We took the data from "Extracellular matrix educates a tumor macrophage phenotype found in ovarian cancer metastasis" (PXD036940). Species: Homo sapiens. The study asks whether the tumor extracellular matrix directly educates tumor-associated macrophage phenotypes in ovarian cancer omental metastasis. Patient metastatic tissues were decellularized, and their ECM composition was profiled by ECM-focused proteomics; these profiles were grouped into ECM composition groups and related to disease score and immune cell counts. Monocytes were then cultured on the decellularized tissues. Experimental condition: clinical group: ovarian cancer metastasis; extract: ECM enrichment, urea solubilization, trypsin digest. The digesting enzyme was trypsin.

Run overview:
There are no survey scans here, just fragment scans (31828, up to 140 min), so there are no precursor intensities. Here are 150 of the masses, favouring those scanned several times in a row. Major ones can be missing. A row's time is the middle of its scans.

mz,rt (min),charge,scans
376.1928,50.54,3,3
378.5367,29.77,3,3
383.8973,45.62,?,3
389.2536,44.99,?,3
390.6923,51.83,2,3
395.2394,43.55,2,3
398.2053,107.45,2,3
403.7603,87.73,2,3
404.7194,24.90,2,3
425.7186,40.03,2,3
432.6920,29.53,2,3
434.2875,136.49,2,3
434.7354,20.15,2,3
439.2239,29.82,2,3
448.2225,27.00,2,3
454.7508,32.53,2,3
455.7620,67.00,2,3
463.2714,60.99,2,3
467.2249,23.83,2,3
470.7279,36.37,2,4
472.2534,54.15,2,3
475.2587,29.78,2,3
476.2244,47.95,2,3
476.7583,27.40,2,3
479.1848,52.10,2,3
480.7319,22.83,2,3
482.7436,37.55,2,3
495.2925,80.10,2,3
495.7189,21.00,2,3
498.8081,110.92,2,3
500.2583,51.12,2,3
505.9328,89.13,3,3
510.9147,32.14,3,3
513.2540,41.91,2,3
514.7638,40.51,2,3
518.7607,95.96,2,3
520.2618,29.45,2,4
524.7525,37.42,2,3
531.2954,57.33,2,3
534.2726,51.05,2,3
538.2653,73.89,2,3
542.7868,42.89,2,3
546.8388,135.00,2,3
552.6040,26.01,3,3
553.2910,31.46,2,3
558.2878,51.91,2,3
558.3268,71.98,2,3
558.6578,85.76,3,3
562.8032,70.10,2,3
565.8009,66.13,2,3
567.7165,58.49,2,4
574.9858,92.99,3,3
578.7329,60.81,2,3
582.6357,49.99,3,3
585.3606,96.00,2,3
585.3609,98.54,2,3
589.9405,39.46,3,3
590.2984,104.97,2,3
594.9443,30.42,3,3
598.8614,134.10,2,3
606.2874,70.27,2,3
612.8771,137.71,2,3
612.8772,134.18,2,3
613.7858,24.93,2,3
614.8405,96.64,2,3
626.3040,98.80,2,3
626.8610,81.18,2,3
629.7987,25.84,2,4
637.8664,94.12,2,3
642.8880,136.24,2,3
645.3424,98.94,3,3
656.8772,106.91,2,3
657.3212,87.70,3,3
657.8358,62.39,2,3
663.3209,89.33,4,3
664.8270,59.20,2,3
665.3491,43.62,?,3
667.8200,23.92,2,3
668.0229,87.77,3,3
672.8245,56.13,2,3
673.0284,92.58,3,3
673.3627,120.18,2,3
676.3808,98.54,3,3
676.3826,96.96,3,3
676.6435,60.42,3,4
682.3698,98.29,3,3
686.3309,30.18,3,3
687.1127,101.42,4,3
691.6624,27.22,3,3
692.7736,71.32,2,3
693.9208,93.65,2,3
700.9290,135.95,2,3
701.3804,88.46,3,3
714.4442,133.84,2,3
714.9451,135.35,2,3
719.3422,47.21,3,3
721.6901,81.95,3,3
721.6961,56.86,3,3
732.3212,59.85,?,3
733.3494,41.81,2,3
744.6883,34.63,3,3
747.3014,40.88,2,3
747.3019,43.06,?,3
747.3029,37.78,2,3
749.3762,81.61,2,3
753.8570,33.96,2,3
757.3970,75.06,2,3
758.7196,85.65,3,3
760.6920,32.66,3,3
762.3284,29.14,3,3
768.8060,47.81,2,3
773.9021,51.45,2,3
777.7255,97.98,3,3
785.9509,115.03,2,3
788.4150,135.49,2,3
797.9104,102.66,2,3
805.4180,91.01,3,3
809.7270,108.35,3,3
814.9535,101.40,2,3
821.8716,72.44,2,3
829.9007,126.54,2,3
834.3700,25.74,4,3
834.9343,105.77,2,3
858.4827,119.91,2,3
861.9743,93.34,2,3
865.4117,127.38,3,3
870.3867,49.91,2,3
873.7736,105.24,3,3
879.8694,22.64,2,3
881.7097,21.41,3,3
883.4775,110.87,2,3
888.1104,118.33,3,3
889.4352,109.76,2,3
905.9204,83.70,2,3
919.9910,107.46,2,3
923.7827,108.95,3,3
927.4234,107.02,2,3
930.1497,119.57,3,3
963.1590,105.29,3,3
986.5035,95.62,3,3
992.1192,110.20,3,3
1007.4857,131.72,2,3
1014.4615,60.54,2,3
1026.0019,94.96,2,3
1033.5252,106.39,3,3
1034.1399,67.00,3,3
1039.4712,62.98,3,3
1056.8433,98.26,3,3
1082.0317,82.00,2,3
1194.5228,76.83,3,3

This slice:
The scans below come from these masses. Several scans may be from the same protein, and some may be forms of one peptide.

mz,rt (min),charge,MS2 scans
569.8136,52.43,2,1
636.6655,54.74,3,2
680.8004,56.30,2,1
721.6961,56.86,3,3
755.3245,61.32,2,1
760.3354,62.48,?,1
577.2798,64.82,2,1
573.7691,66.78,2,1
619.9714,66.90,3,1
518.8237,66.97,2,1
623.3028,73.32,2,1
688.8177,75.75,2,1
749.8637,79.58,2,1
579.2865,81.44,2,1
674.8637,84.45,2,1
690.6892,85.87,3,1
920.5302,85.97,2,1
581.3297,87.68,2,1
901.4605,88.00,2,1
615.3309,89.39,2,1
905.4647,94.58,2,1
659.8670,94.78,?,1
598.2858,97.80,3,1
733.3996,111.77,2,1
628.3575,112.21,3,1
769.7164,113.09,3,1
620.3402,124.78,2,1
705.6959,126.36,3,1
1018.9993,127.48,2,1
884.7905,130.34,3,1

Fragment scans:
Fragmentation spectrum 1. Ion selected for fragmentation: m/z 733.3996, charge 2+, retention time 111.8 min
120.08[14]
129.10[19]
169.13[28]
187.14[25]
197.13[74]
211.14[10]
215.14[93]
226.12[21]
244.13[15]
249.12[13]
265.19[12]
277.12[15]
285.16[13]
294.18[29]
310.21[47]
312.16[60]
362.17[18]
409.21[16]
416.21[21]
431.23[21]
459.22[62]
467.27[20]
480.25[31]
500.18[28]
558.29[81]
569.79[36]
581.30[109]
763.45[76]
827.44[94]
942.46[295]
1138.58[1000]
Best candidate: ITLPVDFVTADKF
Assignment confidence: secure
Protein: Phosphoglycerate kinase 1 (PGK1, P00558)
Peak labels: 294.18 (y2), 409.21 (y3), 480.25 (y4), 581.30 (y5), 827.44 (y7), 942.46 (y8), 1138.58 (y10), 569.79 (y10^2+), 215.14 (b2), 197.13 (b2-H2O), 310.21 (b3-H2O), 187.14 (a2), 211.14 (internal LP), 244.13 (internal DK), 312.16 (internal PVD), 362.17 (internal VDF), 416.21 (internal TADK), 459.22 (internal PVDF), 558.29 (internal PVDFV), 120.08 (imm F)

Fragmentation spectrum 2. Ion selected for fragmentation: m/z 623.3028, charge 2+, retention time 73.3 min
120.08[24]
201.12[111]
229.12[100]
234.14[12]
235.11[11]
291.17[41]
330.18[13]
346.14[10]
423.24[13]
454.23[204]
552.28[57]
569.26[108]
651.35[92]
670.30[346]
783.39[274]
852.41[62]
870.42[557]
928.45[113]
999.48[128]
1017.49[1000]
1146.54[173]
Best candidate: VEFSLTDYGSK
Assignment confidence: secure
Protein: Collagen alpha-3(VI) chain (COL6A3, P12111)
Peak labels: 234.14 (y2), 291.17 (y3), 454.23 (y4), 569.26 (y5), 670.30 (y6), 783.39 (y7), 870.42 (y8), 1017.49 (y9), 1146.54 (y10), 229.12 (b2), 852.41 (y8-H2O), 999.48 (y9-H2O), 201.12 (a2), 235.11 (internal FS), 120.08 (imm F)
Probably co-isolated: GNFNYVEFTR, charge 2, m/z 623.80; its peaks: 423.24 (y3), 552.28 (y4), 651.35 (y5), 928.45 (y7)

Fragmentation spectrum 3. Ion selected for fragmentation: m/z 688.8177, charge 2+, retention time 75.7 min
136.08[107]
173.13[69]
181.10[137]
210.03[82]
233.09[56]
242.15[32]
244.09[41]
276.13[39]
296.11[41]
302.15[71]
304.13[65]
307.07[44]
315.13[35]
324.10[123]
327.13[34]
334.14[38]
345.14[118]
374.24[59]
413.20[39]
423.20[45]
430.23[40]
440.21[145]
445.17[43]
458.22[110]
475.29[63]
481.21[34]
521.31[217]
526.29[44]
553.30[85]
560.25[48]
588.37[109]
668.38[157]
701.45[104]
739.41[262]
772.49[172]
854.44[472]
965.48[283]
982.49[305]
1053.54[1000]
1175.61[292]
Best candidate: YC(cam)AQDAFFQVK
Assignment confidence: secure
Protein: Delta(3,5)-Delta(2,4)-dienoyl-CoA isomerase, mitochondrial (ECH1, Q13011)
Peak labels: 374.24 (y3), 521.31 (y4), 668.38 (y5), 739.41 (y6), 854.44 (y7), 982.49 (y8), 1053.54 (y9), 324.10 (b2), 965.48 (y8-NH3), 296.11 (a2), 244.09 (internal QD), 276.13 (internal FQ), 315.13 (internal AQD), 334.14 (internal DAF), 423.20 (internal FFQ), 481.21 (internal DAFF), 136.08 (imm Y)

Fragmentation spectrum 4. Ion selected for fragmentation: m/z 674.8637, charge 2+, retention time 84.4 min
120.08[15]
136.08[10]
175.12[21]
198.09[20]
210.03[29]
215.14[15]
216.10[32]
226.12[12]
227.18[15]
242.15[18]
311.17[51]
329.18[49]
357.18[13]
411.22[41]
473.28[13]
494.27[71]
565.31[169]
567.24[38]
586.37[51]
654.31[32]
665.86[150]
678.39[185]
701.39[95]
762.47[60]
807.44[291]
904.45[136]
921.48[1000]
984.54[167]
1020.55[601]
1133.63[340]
Best candidate: QSLVNELAFTAR
Assignment confidence: secure
Protein: Delta(3,5)-Delta(2,4)-dienoyl-CoA isomerase, mitochondrial (ECH1, Q13011)
Peak labels: 175.12 (y1), 494.27 (y4), 565.31 (y5), 678.39 (y6), 807.44 (y7), 921.48 (y8), 1020.55 (y9), 1133.63 (y10), 216.10 (b2), 329.18 (b3), 904.45 (y8-NH3), 198.09 (b2-H2O), 311.17 (b3-H2O), 411.22 (b4-NH3), 654.31 (b6-NH3), 665.86 (prec-H2O^2+), 357.18 (internal NEL), 120.08 (imm F)

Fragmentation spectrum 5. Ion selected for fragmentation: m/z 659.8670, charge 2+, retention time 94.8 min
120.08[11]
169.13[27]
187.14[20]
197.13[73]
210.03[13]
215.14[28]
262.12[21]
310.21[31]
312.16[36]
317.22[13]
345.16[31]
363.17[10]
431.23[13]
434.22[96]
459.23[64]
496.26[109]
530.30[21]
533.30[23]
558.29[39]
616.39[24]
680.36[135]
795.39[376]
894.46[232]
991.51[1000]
Compared with scan 1, this peptide measures about 147.07 Da lighter. The peaks in common include that scan's b2. Shifted by that mass, divided by the ion's charge: scan 1's y5 to 434.22 (y4 here), y7 to 680.36 (y6 here), y8 to 795.39 (y7 here), y10 to 991.51 (y9 here), y10^2+ to 496.26 (y9^2+ here).
Best candidate: ITLPVDFVTADK
Assignment confidence: secure
Protein: Phosphoglycerate kinase 1 (PGK1, P00558)
Peak labels: 434.22 (y4), 533.30 (y5), 680.36 (y6), 795.39 (y7), 894.46 (y8), 991.51 (y9), 496.26 (y9^2+), 215.14 (b2), 197.13 (b2-H2O), 310.21 (b3-H2O), 187.14 (a2), 312.16 (internal PVD), 459.23 (internal PVDF), 558.29 (internal PVDFV), 120.08 (imm F)

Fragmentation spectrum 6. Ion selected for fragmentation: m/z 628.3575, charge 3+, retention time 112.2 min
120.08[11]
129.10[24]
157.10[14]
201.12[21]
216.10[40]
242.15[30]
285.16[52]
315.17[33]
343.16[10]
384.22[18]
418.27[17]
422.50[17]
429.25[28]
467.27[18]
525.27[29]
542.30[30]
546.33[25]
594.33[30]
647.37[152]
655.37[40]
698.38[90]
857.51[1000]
Best candidate: (carb)-LQVTNVLSQPLTQATVK
Assignment confidence: probable
Protein: Dolichyl-diphosphooligosaccharide--protein glycosyltransferase subunit 2 (RPN2, P04844)
Peak labels: 418.27 (y4), 546.33 (y5), 647.37 (y6), 857.51 (y8), 429.25 (y8^2+), 157.10 (b1), 285.16 (b2), 384.22 (b3), 698.38 (b6), 201.12 (y4-NH3^2+), 129.10 (a1), 216.10 (internal TN), 315.17 (internal VTN)

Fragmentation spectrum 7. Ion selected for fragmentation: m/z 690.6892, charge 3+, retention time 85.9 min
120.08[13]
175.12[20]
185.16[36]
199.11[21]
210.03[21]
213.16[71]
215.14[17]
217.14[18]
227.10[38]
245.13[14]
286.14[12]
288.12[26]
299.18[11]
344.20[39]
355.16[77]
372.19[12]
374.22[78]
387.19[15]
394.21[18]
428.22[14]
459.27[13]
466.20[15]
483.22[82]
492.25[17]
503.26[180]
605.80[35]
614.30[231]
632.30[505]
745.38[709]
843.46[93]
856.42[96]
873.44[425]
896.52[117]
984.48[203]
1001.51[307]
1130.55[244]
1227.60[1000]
Best candidate: VLMLTGEVPEQQLEEAQR
Assignment confidence: secure
Protein: Collagen alpha-3(VI) chain (COL6A3, P12111)
Peak labels: 175.12 (y1), 374.22 (y3), 503.26 (y4), 632.30 (y5), 745.38 (y6), 873.44 (y7), 1001.51 (y8), 1130.55 (y9), 1227.60 (y10), 614.30 (y10^2+), 213.16 (b2), 344.20 (b3), 843.46 (b8), 856.42 (y7-NH3), 428.22 (y7-H2O^2+), 984.48 (y8-NH3), 492.25 (y8-H2O^2+), 605.80 (y10-NH3^2+), 185.16 (a2), 199.11 (internal PE-CO), 215.14 (internal LT), 217.14 (internal LM-CO), 227.10 (internal PE), 245.13 (internal LM), 286.14 (internal GEV), 288.12 (internal TGE), 355.16 (internal PEQ), 387.19 (internal TGEV), 459.27 (internal LMLT), 483.22 (internal PEQQ)

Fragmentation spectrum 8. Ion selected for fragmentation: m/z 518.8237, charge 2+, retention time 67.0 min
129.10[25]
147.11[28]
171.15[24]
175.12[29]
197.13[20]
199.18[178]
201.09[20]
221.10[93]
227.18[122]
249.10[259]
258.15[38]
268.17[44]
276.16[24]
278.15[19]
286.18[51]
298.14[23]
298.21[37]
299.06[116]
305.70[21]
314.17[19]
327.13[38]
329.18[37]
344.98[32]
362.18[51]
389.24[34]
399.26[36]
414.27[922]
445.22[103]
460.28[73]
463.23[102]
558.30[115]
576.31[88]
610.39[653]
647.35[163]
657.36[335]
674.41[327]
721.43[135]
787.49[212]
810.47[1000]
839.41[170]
Best candidate: LLAEPVPGIK
Assignment confidence: secure
Protein: Ubiquitin-conjugating enzyme E2 N (UBE2N, P61088) (or a close relative)
Peak labels: 147.11 (y1), 414.27 (y4), 610.39 (y6), 305.70 (y6^2+), 810.47 (y8), 227.18 (b2), 298.21 (b3), 129.10 (y1-H2O), 721.43 (y7-H2O), 199.18 (a2), 197.13 (internal PV), 201.09 (internal AE), 268.17 (internal PGI), 298.14 (internal AEP), 314.17 (internal LAE)

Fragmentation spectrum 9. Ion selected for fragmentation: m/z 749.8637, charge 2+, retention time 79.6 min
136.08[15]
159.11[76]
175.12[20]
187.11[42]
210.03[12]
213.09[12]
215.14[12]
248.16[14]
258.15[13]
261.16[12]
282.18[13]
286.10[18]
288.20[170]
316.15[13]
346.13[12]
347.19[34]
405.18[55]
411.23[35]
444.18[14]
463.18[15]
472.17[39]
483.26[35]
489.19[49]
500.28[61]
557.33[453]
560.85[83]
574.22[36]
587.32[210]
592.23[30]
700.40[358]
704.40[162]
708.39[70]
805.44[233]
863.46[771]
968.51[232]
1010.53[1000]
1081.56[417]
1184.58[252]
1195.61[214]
Best candidate: SSENAFYLSPDIR
Assignment confidence: secure
Protein: Collagen alpha-3(VI) chain (COL6A3, P12111)
Peak labels: 175.12 (y1), 288.20 (y2), 500.28 (y4), 587.32 (y5), 700.40 (y6), 863.46 (y7), 1010.53 (y8), 1081.56 (y9), 1195.61 (y10), 489.19 (b5), 483.26 (y4-NH3), 286.10 (b3-H2O), 472.17 (b5-NH3), 213.09 (internal PD), 136.08 (imm Y)

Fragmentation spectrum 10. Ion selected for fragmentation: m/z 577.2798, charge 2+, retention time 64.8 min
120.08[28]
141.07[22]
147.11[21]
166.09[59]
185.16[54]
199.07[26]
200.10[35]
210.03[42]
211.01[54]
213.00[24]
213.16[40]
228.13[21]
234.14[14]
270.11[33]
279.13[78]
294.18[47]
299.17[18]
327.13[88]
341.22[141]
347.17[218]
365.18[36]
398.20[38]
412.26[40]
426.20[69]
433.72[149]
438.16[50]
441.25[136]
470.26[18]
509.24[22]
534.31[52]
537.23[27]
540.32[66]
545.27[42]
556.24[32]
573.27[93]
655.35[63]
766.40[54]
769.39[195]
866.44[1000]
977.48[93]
Best candidate: ASEPNDVFFK
Assignment confidence: secure
Protein: Collagen alpha-3(VI) chain (COL6A3, P12111)
Peak labels: 147.11 (y1), 294.18 (y2), 441.25 (y3), 540.32 (y4), 655.35 (y5), 769.39 (y6), 866.44 (y7), 433.72 (y7^2+), 977.48 (y8-H2O), 141.07 (b2-H2O), 270.11 (b3-H2O), 327.13 (internal PND), 426.20 (internal PNDV), 509.24 (internal DVFF), 573.27 (internal PNDVF), 120.08 (imm F)

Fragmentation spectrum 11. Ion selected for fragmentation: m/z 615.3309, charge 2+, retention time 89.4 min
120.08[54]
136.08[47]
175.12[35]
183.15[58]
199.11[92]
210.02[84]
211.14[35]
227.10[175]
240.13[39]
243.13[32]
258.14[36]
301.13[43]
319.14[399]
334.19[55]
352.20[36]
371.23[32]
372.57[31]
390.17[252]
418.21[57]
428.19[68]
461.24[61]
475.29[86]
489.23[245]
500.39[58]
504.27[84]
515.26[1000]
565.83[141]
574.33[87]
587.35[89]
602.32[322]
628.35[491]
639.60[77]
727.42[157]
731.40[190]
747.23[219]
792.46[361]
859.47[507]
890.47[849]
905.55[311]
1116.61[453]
Best candidate: LPEYVIPVHY
Assignment confidence: secure
Protein: Endoplasmic reticulum aminopeptidase 1 (ERAP1, Q9NZ08)
Peak labels: 319.14 (y2), 418.21 (y3), 515.26 (y4), 628.35 (y5), 727.42 (y6), 890.47 (y7), 211.14 (b2), 602.32 (b5), 301.13 (y2-H2O), 574.33 (a5), 199.11 (internal PE-CO), 227.10 (internal PE), 334.19 (internal PVH), 390.17 (internal PEY), 489.23 (internal PEYV), 136.08 (imm Y)

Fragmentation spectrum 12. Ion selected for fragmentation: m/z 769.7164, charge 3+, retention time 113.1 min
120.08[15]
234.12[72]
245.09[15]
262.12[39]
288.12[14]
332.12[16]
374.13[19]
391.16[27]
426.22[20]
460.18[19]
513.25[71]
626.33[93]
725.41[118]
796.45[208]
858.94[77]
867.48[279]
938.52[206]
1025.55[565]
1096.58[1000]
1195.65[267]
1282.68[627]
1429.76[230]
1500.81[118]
Best candidate: NFESLSEAFSVASAAAVLSHNR
Assignment confidence: secure
Protein: Dolichyl-diphosphooligosaccharide--protein glycosyltransferase subunit 2 (RPN2, P04844)
Peak labels: 426.22 (y3), 513.25 (y4), 626.33 (y5), 725.41 (y6), 796.45 (y7), 867.48 (y8), 938.52 (y9), 1025.55 (y10), 1096.58 (y11), 1195.65 (y12), 1282.68 (y13), 1429.76 (y14), 858.94 (y17^2+), 262.12 (b2), 391.16 (b3), 245.09 (b2-NH3), 374.13 (b3-NH3), 460.18 (b4-H2O), 234.12 (a2), 288.12 (internal SEA), 120.08 (imm F)

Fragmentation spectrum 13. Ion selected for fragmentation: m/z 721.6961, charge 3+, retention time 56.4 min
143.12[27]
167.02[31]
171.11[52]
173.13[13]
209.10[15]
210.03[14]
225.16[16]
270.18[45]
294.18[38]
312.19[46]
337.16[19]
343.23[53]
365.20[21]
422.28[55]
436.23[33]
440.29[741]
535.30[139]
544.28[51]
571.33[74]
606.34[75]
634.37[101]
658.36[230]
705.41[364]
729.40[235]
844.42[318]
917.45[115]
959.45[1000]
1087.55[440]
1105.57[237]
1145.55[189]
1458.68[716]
Best candidate: VAVVQHAPSESVDN(deam)ASMPPVK
Assignment confidence: secure
Protein: Collagen alpha-3(VI) chain (COL6A3, P12111)
Peak labels: 343.23 (y3), 440.29 (y4), 571.33 (y5), 658.36 (y6), 729.40 (y7), 844.42 (y8), 959.45 (y9), 1145.55 (y11), 1458.68 (y14), 171.11 (b2), 270.18 (b3), 634.37 (b6), 705.41 (b7), 1105.57 (b11), 422.28 (y4-H2O), 1087.55 (b11-H2O), 544.28 (b11-H2O^2+), 143.12 (a2), 209.10 (internal HA), 294.18 (internal PPV), 337.16 (internal QHA), 365.20 (internal VQH), 436.23 (internal VQHA)

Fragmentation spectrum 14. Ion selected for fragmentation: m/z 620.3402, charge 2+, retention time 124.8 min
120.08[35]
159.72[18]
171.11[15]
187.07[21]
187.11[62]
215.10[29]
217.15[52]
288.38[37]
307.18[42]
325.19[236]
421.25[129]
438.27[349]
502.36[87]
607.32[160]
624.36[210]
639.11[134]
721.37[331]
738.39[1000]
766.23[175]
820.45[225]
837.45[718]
Best candidate: NPILWNVADVV
Assignment confidence: secure
Protein: Dolichyl-diphosphooligosaccharide--protein glycosyltransferase subunit 2 (RPN2, P04844)
Peak labels: 217.15 (y2), 325.19 (b3), 438.27 (b4), 624.36 (b5), 738.39 (b6), 307.18 (b3-H2O), 421.25 (b4-NH3), 607.32 (b5-NH3), 171.11 (internal VA), 187.07 (internal AD), 187.11 (internal DV-CO), 215.10 (internal DV)

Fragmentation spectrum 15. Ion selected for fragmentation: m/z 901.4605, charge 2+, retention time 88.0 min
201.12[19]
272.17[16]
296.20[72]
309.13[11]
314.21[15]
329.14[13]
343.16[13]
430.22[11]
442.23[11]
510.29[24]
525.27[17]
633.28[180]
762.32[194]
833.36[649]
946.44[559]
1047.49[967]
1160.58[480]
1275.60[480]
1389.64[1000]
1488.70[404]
Best candidate: LSIVNDLTIAESNC(cam)PR
Assignment confidence: secure
Protein: Collagen alpha-3(VI) chain (COL6A3, P12111)
Peak labels: 272.17 (y2), 633.28 (y5), 762.32 (y6), 833.36 (y7), 946.44 (y8), 1047.49 (y9), 1160.58 (y10), 1275.60 (y11), 1389.64 (y12), 1488.70 (y13), 201.12 (b2), 314.21 (b3), 296.20 (b3-H2O), 510.29 (b5-NH3), 329.14 (internal VND), 343.16 (internal NDL)

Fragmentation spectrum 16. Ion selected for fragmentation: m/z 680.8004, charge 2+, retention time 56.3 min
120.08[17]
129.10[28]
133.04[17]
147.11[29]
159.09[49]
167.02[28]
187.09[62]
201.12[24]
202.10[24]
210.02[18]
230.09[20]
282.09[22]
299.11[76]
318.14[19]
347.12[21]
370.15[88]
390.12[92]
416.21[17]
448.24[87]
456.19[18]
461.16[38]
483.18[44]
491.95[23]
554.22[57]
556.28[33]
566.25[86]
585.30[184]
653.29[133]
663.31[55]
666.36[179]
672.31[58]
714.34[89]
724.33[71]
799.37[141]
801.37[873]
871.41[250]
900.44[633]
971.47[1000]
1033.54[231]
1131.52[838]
Best candidate: (carb)-WC(cam)AVSEHEATK
Assignment confidence: probable
Protein: Serotransferrin (TF, P02787)
Peak labels: 147.11 (y1), 448.24 (y4), 585.30 (y5), 714.34 (y6), 801.37 (y7), 900.44 (y8), 971.47 (y9), 1131.52 (y10), 566.25 (y10^2+), 230.09 (b1), 390.12 (b2), 461.16 (b3), 129.10 (y1-H2O), 202.10 (a1), 483.18 (internal SEHE), 133.04 (imm C(cam)), 159.09 (imm W)

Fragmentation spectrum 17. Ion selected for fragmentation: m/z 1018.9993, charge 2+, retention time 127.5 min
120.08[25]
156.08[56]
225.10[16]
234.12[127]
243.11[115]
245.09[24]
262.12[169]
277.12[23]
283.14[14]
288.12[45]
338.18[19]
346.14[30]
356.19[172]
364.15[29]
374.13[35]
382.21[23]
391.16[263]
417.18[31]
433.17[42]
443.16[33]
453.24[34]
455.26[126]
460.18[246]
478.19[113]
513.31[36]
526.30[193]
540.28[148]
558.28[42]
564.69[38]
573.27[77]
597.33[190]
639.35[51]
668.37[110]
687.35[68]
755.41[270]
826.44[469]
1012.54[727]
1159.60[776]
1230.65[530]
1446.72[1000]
Against scan 12, the neutral mass is about 270.14 Da lighter. Shared peaks include scan 12's b2 and b3. Shifted by that mass: scan 12's y3 to 156.08 (y1 here), y4 to 243.11 (y2 here), y5 to 356.19 (y3 here), y6 to 455.26 (y4 here), y7 to 526.30 (y5 here).
Best candidate: NFESLSEAFSVASAAAVLSH
Assignment confidence: secure
Protein: Dolichyl-diphosphooligosaccharide--protein glycosyltransferase subunit 2 (RPN2, P04844)
Peak labels: 156.08 (y1), 243.11 (y2), 356.19 (y3), 455.26 (y4), 526.30 (y5), 597.33 (y6), 668.37 (y7), 755.41 (y8), 826.44 (y9), 1012.54 (y11), 1159.60 (y12), 1230.65 (y13), 1446.72 (y15), 262.12 (b2), 391.16 (b3), 478.19 (b4), 225.10 (y2-H2O), 338.18 (y3-H2O), 245.09 (b2-NH3), 374.13 (b3-NH3), 460.18 (b4-H2O), 573.27 (b5-H2O), 234.12 (a2), 277.12 (internal FE), 288.12 (internal SEA), 346.14 (internal FES-H2O), 364.15 (internal FES), 120.08 (imm F)

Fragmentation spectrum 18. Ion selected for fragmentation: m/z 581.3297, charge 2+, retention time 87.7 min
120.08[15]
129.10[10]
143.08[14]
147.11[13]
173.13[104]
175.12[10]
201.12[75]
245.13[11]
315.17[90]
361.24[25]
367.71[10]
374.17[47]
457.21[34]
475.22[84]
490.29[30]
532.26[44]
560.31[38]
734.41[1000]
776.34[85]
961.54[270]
Best candidate: SLNIPFETLK
Assignment confidence: secure
Protein: Adenylate kinase 4, mitochondrial (AK4, P27144)
Peak labels: 147.11 (y1), 361.24 (y3), 490.29 (y4), 734.41 (y6), 367.71 (y6^2+), 961.54 (y8), 201.12 (b2), 315.17 (b3), 129.10 (y1-H2O), 173.13 (a2), 245.13 (internal PF), 374.17 (internal PFE), 475.22 (internal PFET), 120.08 (imm F)

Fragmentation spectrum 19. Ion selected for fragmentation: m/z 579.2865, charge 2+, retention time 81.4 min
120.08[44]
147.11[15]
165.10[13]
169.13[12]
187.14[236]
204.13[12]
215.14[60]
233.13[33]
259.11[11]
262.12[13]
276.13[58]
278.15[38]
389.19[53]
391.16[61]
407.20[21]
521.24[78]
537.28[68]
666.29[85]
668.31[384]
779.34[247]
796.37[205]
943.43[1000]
Best candidate: TLFQFNEMK
Assignment confidence: secure
Protein: Collagen alpha-3(VI) chain (COL6A3, P12111)
Peak labels: 147.11 (y1), 278.15 (y2), 407.20 (y3), 521.24 (y4), 668.31 (y5), 796.37 (y6), 943.43 (y7), 215.14 (b2), 389.19 (y3-H2O), 779.34 (y6-NH3), 187.14 (a2), 262.12 (internal FN), 276.13 (internal FQ), 391.16 (internal FNE), 120.08 (imm F)

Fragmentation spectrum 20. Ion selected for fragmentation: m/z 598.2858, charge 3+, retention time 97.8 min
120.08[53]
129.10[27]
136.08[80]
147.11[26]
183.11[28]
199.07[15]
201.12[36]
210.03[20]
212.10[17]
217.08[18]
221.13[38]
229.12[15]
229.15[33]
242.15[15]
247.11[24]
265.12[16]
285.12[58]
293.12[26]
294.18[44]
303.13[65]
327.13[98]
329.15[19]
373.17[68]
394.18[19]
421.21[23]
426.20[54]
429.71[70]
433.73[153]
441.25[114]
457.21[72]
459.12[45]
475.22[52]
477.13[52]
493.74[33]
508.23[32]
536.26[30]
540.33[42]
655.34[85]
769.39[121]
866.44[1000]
Against scan 10, this peptide measures about 639.29 Da heavier. Shared peaks include scan 10's y1, y2, y3, y4, y5, y6, y7 and y7^2+.
Best candidate: EVYTFASEPNDVFFK
Assignment confidence: secure
Protein: Collagen alpha-3(VI) chain (COL6A3, P12111)
Peak labels: 147.11 (y1), 294.18 (y2), 441.25 (y3), 221.13 (y3^2+), 540.33 (y4), 655.34 (y5), 769.39 (y6), 866.44 (y7), 433.73 (y7^2+), 229.12 (b2), 129.10 (y1-H2O), 475.22 (b4-H2O), 201.12 (a2), 199.07 (internal SE-H2O), 212.10 (internal PN), 217.08 (internal SE), 247.11 (internal YT-H2O), 265.12 (internal YT), 327.13 (internal PND), 329.15 (internal NDV), 426.20 (internal PNDV), 120.08 (imm F), 136.08 (imm Y)

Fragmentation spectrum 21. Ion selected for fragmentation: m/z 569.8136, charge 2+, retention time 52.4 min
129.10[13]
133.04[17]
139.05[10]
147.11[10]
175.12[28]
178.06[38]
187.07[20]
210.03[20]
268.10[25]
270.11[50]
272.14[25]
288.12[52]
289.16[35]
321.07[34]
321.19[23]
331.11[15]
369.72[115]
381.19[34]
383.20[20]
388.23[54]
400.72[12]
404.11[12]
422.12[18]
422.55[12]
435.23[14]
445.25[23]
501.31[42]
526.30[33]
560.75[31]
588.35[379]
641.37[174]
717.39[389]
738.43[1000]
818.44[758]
Best candidate: GETLPPVGVNR
Assignment confidence: secure
Protein: Acyl-coenzyme A thioesterase 1 (ACOT1, Q86TX2) (or a close relative)
Peak labels: 175.12 (y1), 289.16 (y2), 388.23 (y3), 445.25 (y4), 641.37 (y6), 321.19 (y6^2+), 738.43 (y7), 369.72 (y7^2+), 187.07 (b2), 288.12 (b3), 272.14 (y2-NH3), 270.11 (b3-H2O), 383.20 (b4-H2O)

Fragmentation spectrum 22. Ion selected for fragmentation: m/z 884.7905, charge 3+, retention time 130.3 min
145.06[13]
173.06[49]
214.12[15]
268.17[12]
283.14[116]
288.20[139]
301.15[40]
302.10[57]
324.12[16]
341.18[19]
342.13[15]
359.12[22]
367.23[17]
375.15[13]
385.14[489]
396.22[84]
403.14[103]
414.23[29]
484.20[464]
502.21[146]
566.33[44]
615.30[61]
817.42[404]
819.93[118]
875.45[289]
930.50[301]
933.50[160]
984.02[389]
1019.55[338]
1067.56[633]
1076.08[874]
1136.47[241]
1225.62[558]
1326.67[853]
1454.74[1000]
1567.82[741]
Best candidate: (carb)-EETVLATVQALQTASHLSQQADLR
Assignment confidence: probable
Protein: Dolichyl-diphosphooligosaccharide--protein glycosyltransferase subunit 2 (RPN2, P04844)
Peak labels: 288.20 (y2), 817.42 (y7), 930.50 (y8), 1067.56 (y9), 1225.62 (y11), 1454.74 (y13), 1567.82 (y14), 819.93 (y15^2+), 933.50 (y17^2+), 984.02 (y18^2+), 1019.55 (y19^2+), 1076.08 (y20^2+), 173.06 (b1), 302.10 (b2), 403.14 (b3), 502.21 (b4), 615.30 (b5), 1326.67 (b12), 875.45 (y16-NH3^2+), 385.14 (b3-H2O), 484.20 (b4-H2O), 145.06 (a1), 375.15 (a3), 283.14 (internal QTA-H2O), 301.15 (internal QTA), 414.23 (internal ALQT)

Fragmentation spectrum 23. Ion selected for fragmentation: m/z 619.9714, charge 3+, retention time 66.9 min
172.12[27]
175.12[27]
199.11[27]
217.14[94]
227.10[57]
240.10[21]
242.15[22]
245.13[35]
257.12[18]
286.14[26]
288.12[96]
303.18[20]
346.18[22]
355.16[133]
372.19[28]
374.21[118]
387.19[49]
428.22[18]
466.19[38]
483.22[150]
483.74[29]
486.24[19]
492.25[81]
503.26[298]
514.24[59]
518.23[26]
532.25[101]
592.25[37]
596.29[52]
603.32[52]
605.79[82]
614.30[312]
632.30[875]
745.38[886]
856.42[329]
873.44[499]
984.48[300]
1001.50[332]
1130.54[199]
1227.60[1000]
Against scan 7, this peptide measures about 212.15 Da lighter. The peaks in common include that scan's y4, y5, y6, y7, y8, y9, y10 and y10^2+.
Best candidate: MLTGEVPEQQLEEAQR
Assignment confidence: secure
Protein: Collagen alpha-3(VI) chain (COL6A3, P12111)
Peak labels: 175.12 (y1), 303.18 (y2), 374.21 (y3), 503.26 (y4), 632.30 (y5), 745.38 (y6), 873.44 (y7), 1001.50 (y8), 1130.54 (y9), 1227.60 (y10), 614.30 (y10^2+), 245.13 (b2), 346.18 (b3), 532.25 (b5), 856.42 (y7-NH3), 428.22 (y7-H2O^2+), 984.48 (y8-NH3), 492.25 (y8-H2O^2+), 605.79 (y10-NH3^2+), 514.24 (b5-H2O), 217.14 (a2), 199.11 (internal PE-CO), 227.10 (internal PE), 242.15 (internal QL), 257.12 (internal QQ), 288.12 (internal TGE), 355.16 (internal PEQ), 387.19 (internal TGEV), 483.22 (internal PEQQ)

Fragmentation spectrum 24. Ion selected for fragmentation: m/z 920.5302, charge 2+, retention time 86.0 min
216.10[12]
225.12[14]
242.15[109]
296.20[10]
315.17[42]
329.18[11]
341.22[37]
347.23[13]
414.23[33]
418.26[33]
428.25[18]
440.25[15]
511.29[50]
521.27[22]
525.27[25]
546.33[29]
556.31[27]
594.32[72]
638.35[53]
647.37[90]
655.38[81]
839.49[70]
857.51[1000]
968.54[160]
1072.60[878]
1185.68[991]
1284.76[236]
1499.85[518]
Relative to scan 6, this peptide measures about 43.00 Da lighter. Shared peaks include that scan's y4, y5, y6 and y8. Moved by the same mass: that scan's b2 to 242.15, b3 to 341.22, b6 to 655.38.
Best candidate: LQVTNVLSQPLTQATVK
Assignment confidence: secure
Protein: Dolichyl-diphosphooligosaccharide--protein glycosyltransferase subunit 2 (RPN2, P04844)
Peak labels: 347.23 (y3), 418.26 (y4), 546.33 (y5), 647.37 (y6), 857.51 (y8), 1072.60 (y10), 1185.68 (y11), 1284.76 (y12), 1499.85 (y14), 242.15 (b2), 341.22 (b3), 556.31 (b5), 655.38 (b6), 839.49 (y8-H2O), 968.54 (y9-NH3), 225.12 (b2-NH3), 638.35 (b6-NH3), 216.10 (internal TN), 315.17 (internal VTN), 329.18 (internal QVT), 414.23 (internal VTNV), 428.25 (internal TNVL), 440.25 (internal QPLT), 511.29 (internal PLTQA)

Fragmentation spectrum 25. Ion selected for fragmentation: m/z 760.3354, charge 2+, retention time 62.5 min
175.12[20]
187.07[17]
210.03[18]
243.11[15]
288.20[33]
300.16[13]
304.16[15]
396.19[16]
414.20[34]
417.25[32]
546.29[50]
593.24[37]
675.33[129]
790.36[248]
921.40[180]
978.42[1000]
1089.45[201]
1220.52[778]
Best candidate: DAINQGMDEELER
Assignment confidence: secure
Protein: Pyruvate dehydrogenase E1 component subunit beta, mitochondrial (PDHB, P11177)
Peak labels: 175.12 (y1), 304.16 (y2), 417.25 (y3), 546.29 (y4), 675.33 (y5), 790.36 (y6), 921.40 (y7), 978.42 (y8), 1220.52 (y10), 187.07 (b2), 300.16 (b3), 414.20 (b4), 1089.45 (y9-NH3), 396.19 (b4-H2O), 243.11 (internal NQ)

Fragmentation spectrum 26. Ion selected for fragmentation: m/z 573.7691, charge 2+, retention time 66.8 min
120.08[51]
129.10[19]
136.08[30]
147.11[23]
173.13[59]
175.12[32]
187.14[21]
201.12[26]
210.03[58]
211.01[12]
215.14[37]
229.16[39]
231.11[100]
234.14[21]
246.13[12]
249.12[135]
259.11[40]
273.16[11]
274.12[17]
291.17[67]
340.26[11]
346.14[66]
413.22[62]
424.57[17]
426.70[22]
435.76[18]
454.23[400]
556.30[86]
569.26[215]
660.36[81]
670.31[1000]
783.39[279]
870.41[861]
Against scan 2, this peptide measures about 99.07 Da lighter. Recurring here: that scan's y2, y3, y4, y5, y6 and y7.
Best candidate: EFSLTDYGSK
Assignment confidence: secure
Protein: Collagen alpha-3(VI) chain (COL6A3, P12111)
Peak labels: 147.11 (y1), 234.14 (y2), 291.17 (y3), 454.23 (y4), 569.26 (y5), 670.31 (y6), 783.39 (y7), 129.10 (y1-H2O), 273.16 (y3-H2O), 259.11 (b2-H2O), 346.14 (b3-H2O), 249.12 (a2), 173.13 (internal SL-CO), 187.14 (internal LT-CO), 201.12 (internal SL), 215.14 (internal LT), 120.08 (imm F), 136.08 (imm Y)

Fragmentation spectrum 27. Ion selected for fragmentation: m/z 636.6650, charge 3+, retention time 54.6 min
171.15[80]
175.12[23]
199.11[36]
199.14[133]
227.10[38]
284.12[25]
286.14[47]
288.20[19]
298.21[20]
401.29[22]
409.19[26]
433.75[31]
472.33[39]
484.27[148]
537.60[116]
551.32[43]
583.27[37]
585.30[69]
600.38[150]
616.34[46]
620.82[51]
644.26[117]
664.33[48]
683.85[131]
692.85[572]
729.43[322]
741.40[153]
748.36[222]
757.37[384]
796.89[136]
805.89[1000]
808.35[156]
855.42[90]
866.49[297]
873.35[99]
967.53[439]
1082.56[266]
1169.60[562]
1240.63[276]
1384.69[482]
Best candidate: VVVPEGSASDTHEQAILR
Assignment confidence: secure
Protein: Dolichyl-diphosphooligosaccharide--protein glycosyltransferase subunit 2 (RPN2, P04844)
Peak labels: 175.12 (y1), 288.20 (y2), 401.29 (y3), 472.33 (y4), 600.38 (y5), 729.43 (y6), 866.49 (y7), 433.75 (y7^2+), 967.53 (y8), 484.27 (y8^2+), 1082.56 (y9), 1169.60 (y10), 585.30 (y10^2+), 1240.63 (y11), 620.82 (y11^2+), 664.33 (y12^2+), 1384.69 (y13), 692.85 (y13^2+), 757.37 (y14^2+), 805.89 (y15^2+), 537.60 (y15^3+), 855.42 (y16^2+), 199.14 (b2), 298.21 (b3), 748.36 (y14-H2O^2+), 796.89 (y15-H2O^2+), 171.15 (a2), 199.11 (internal PE-CO), 227.10 (internal PE), 284.12 (internal PEG)

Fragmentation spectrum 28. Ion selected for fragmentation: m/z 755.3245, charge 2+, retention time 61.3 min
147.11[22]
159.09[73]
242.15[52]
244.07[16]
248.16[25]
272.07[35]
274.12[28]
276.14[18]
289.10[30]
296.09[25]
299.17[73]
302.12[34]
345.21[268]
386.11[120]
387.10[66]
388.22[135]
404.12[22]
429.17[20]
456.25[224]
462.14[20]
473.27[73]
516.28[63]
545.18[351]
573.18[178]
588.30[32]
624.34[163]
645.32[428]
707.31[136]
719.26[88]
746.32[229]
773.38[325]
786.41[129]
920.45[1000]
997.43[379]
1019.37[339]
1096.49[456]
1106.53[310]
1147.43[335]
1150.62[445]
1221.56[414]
Best candidate: QC(cam)DWFQGDQPTK
Assignment confidence: secure
Protein: Collagen alpha-3(VI) chain (COL6A3, P12111)
Peak labels: 147.11 (y1), 248.16 (y2), 345.21 (y3), 473.27 (y4), 588.30 (y5), 645.32 (y6), 773.38 (y7), 920.45 (y8), 1106.53 (y9), 1221.56 (y10), 289.10 (b2), 404.12 (b3), 456.25 (y4-NH3), 272.07 (b2-NH3), 386.11 (b3-H2O), 387.10 (b3-NH3), 573.18 (b4-NH3), 719.26 (b5-H2O), 1019.37 (b8-H2O), 1147.43 (b9-H2O), 746.32 (prec-H2O^2+), 274.12 (internal DW-CO), 276.14 (internal FQ), 302.12 (internal DW), 429.17 (internal QGDQ), 462.14 (internal C(cam)DW), 159.09 (imm W)

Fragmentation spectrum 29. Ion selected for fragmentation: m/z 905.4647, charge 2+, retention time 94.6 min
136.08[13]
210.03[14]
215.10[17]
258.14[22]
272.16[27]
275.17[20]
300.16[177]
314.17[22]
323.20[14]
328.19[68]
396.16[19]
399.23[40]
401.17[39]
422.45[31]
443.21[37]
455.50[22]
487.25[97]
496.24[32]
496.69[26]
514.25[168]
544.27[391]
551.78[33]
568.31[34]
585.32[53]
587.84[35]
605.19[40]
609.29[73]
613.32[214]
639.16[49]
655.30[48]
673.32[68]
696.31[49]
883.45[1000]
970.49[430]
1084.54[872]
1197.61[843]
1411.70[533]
Best candidate: ADIVDVLNSPLEGPDQK
Assignment confidence: secure
Protein: Acyl-coenzyme A thioesterase 1 (ACOT1, Q86TX2) (or a close relative)
Peak labels: 275.17 (y2), 487.25 (y4), 544.27 (y5), 673.32 (y6), 883.45 (y8), 970.49 (y9), 1084.54 (y10), 1197.61 (y11), 1411.70 (y13), 300.16 (b3), 399.23 (b4), 514.25 (b5), 613.32 (b6), 258.14 (y2-NH3), 655.30 (y6-H2O), 496.24 (b5-H2O), 272.16 (a3), 585.32 (a6), 215.10 (internal VD), 314.17 (internal VDV), 328.19 (internal DIV), 443.21 (internal DIVD), 609.29 (internal PLEGPD)

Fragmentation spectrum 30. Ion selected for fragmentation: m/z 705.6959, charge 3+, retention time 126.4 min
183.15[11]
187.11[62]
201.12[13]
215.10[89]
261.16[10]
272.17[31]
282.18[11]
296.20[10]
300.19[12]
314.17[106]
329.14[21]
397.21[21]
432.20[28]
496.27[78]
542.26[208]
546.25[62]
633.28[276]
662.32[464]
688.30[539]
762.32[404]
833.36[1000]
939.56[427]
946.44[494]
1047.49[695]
Compared with scan 15, this peptide measures about 313.16 Da heavier. Recurring here: scan 15's y2, y5, y6, y7, y8 and y9.
Best candidate: DVVLSIVNDLTIAESNC(cam)PR
Assignment confidence: secure
Protein: Collagen alpha-3(VI) chain (COL6A3, P12111)
Peak labels: 272.17 (y2), 432.20 (y3), 546.25 (y4), 633.28 (y5), 762.32 (y6), 833.36 (y7), 946.44 (y8), 1047.49 (y9), 215.10 (b2), 314.17 (b3), 496.27 (b5-H2O), 187.11 (a2), 201.12 (internal LS), 282.18 (internal VLS-H2O), 300.19 (internal VLS), 329.14 (internal VND)

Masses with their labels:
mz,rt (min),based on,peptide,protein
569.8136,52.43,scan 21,GETLPPVGVNR,ACOT1 (or a close relative)
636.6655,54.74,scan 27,VVVPEGSASDTHEQAILR,RPN2
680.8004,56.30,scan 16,(carb)-WC(cam)AVSEHEATK,TF
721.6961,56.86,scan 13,VAVVQHAPSESVDN(deam)ASMPPVK,COL6A3
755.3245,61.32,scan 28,QC(cam)DWFQGDQPTK,COL6A3
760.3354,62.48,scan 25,DAINQGMDEELER,PDHB
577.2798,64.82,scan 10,ASEPNDVFFK,COL6A3
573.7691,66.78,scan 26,EFSLTDYGSK,COL6A3
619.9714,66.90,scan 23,MLTGEVPEQQLEEAQR,COL6A3
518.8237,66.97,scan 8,LLAEPVPGIK,UBE2N (or a close relative)
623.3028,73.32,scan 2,VEFSLTDYGSK,COL6A3
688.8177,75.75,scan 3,YC(cam)AQDAFFQVK,ECH1
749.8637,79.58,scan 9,SSENAFYLSPDIR,COL6A3
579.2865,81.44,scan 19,TLFQFNEMK,COL6A3
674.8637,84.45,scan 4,QSLVNELAFTAR,ECH1
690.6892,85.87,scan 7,VLMLTGEVPEQQLEEAQR,COL6A3
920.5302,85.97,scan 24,LQVTNVLSQPLTQATVK,RPN2
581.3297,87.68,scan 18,SLNIPFETLK,AK4
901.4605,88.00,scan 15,LSIVNDLTIAESNC(cam)PR,COL6A3
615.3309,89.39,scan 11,LPEYVIPVHY,ERAP1
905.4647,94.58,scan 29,ADIVDVLNSPLEGPDQK,ACOT1 (or a close relative)
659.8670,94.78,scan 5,ITLPVDFVTADK,PGK1
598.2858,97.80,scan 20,EVYTFASEPNDVFFK,COL6A3
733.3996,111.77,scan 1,ITLPVDFVTADKF,PGK1
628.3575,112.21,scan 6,(carb)-LQVTNVLSQPLTQATVK,RPN2
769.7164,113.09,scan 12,NFESLSEAFSVASAAAVLSHNR,RPN2
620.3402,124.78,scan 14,NPILWNVADVV,RPN2
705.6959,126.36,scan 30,DVVLSIVNDLTIAESNC(cam)PR,COL6A3
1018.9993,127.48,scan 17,NFESLSEAFSVASAAAVLSH,RPN2
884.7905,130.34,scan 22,(carb)-EETVLATVQALQTASHLSQQADLR,RPN2

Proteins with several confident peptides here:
- Scans 1 and 5: 2 peptides of Phosphoglycerate kinase 1 (PGK1, P00558). These scans cover residues 280-292 of its 417 residues.
- Scans 2, 7, 9, 10, 13, 15, 19, 20, 23, 26, 28 and 30: 12 peptides of Collagen alpha-3(VI) chain (COL6A3, P12111). These scans cover residues 2423-2441, 2631-2639, 2664-2695, 2740-2757, 2782-2796, 2821-2833 and 2835-2846 of its 3177 residues.
- Scans 3 and 4: 2 peptides of Delta(3,5)-Delta(2,4)-dienoyl-CoA isomerase, mitochondrial (ECH1, Q13011). These scans cover residues 186-196 and 219-230 of its 328 residues.
- Scans 6, 12, 14, 17, 22, 24 and 27: 6 peptides of Dolichyl-diphosphooligosaccharide--protein glycosyltransferase subunit 2 (RPN2, P04844). These scans cover residues 155-178, 245-266, 272-306 and 492-502 of its 631 residues.
- Scans 21 and 29: 2 peptides of Acyl-coenzyme A thioesterase 1 (ACOT1, Q86TX2). These scans cover residues 269-279 and 290-306 of its 421 residues. Each could also come from a close relative.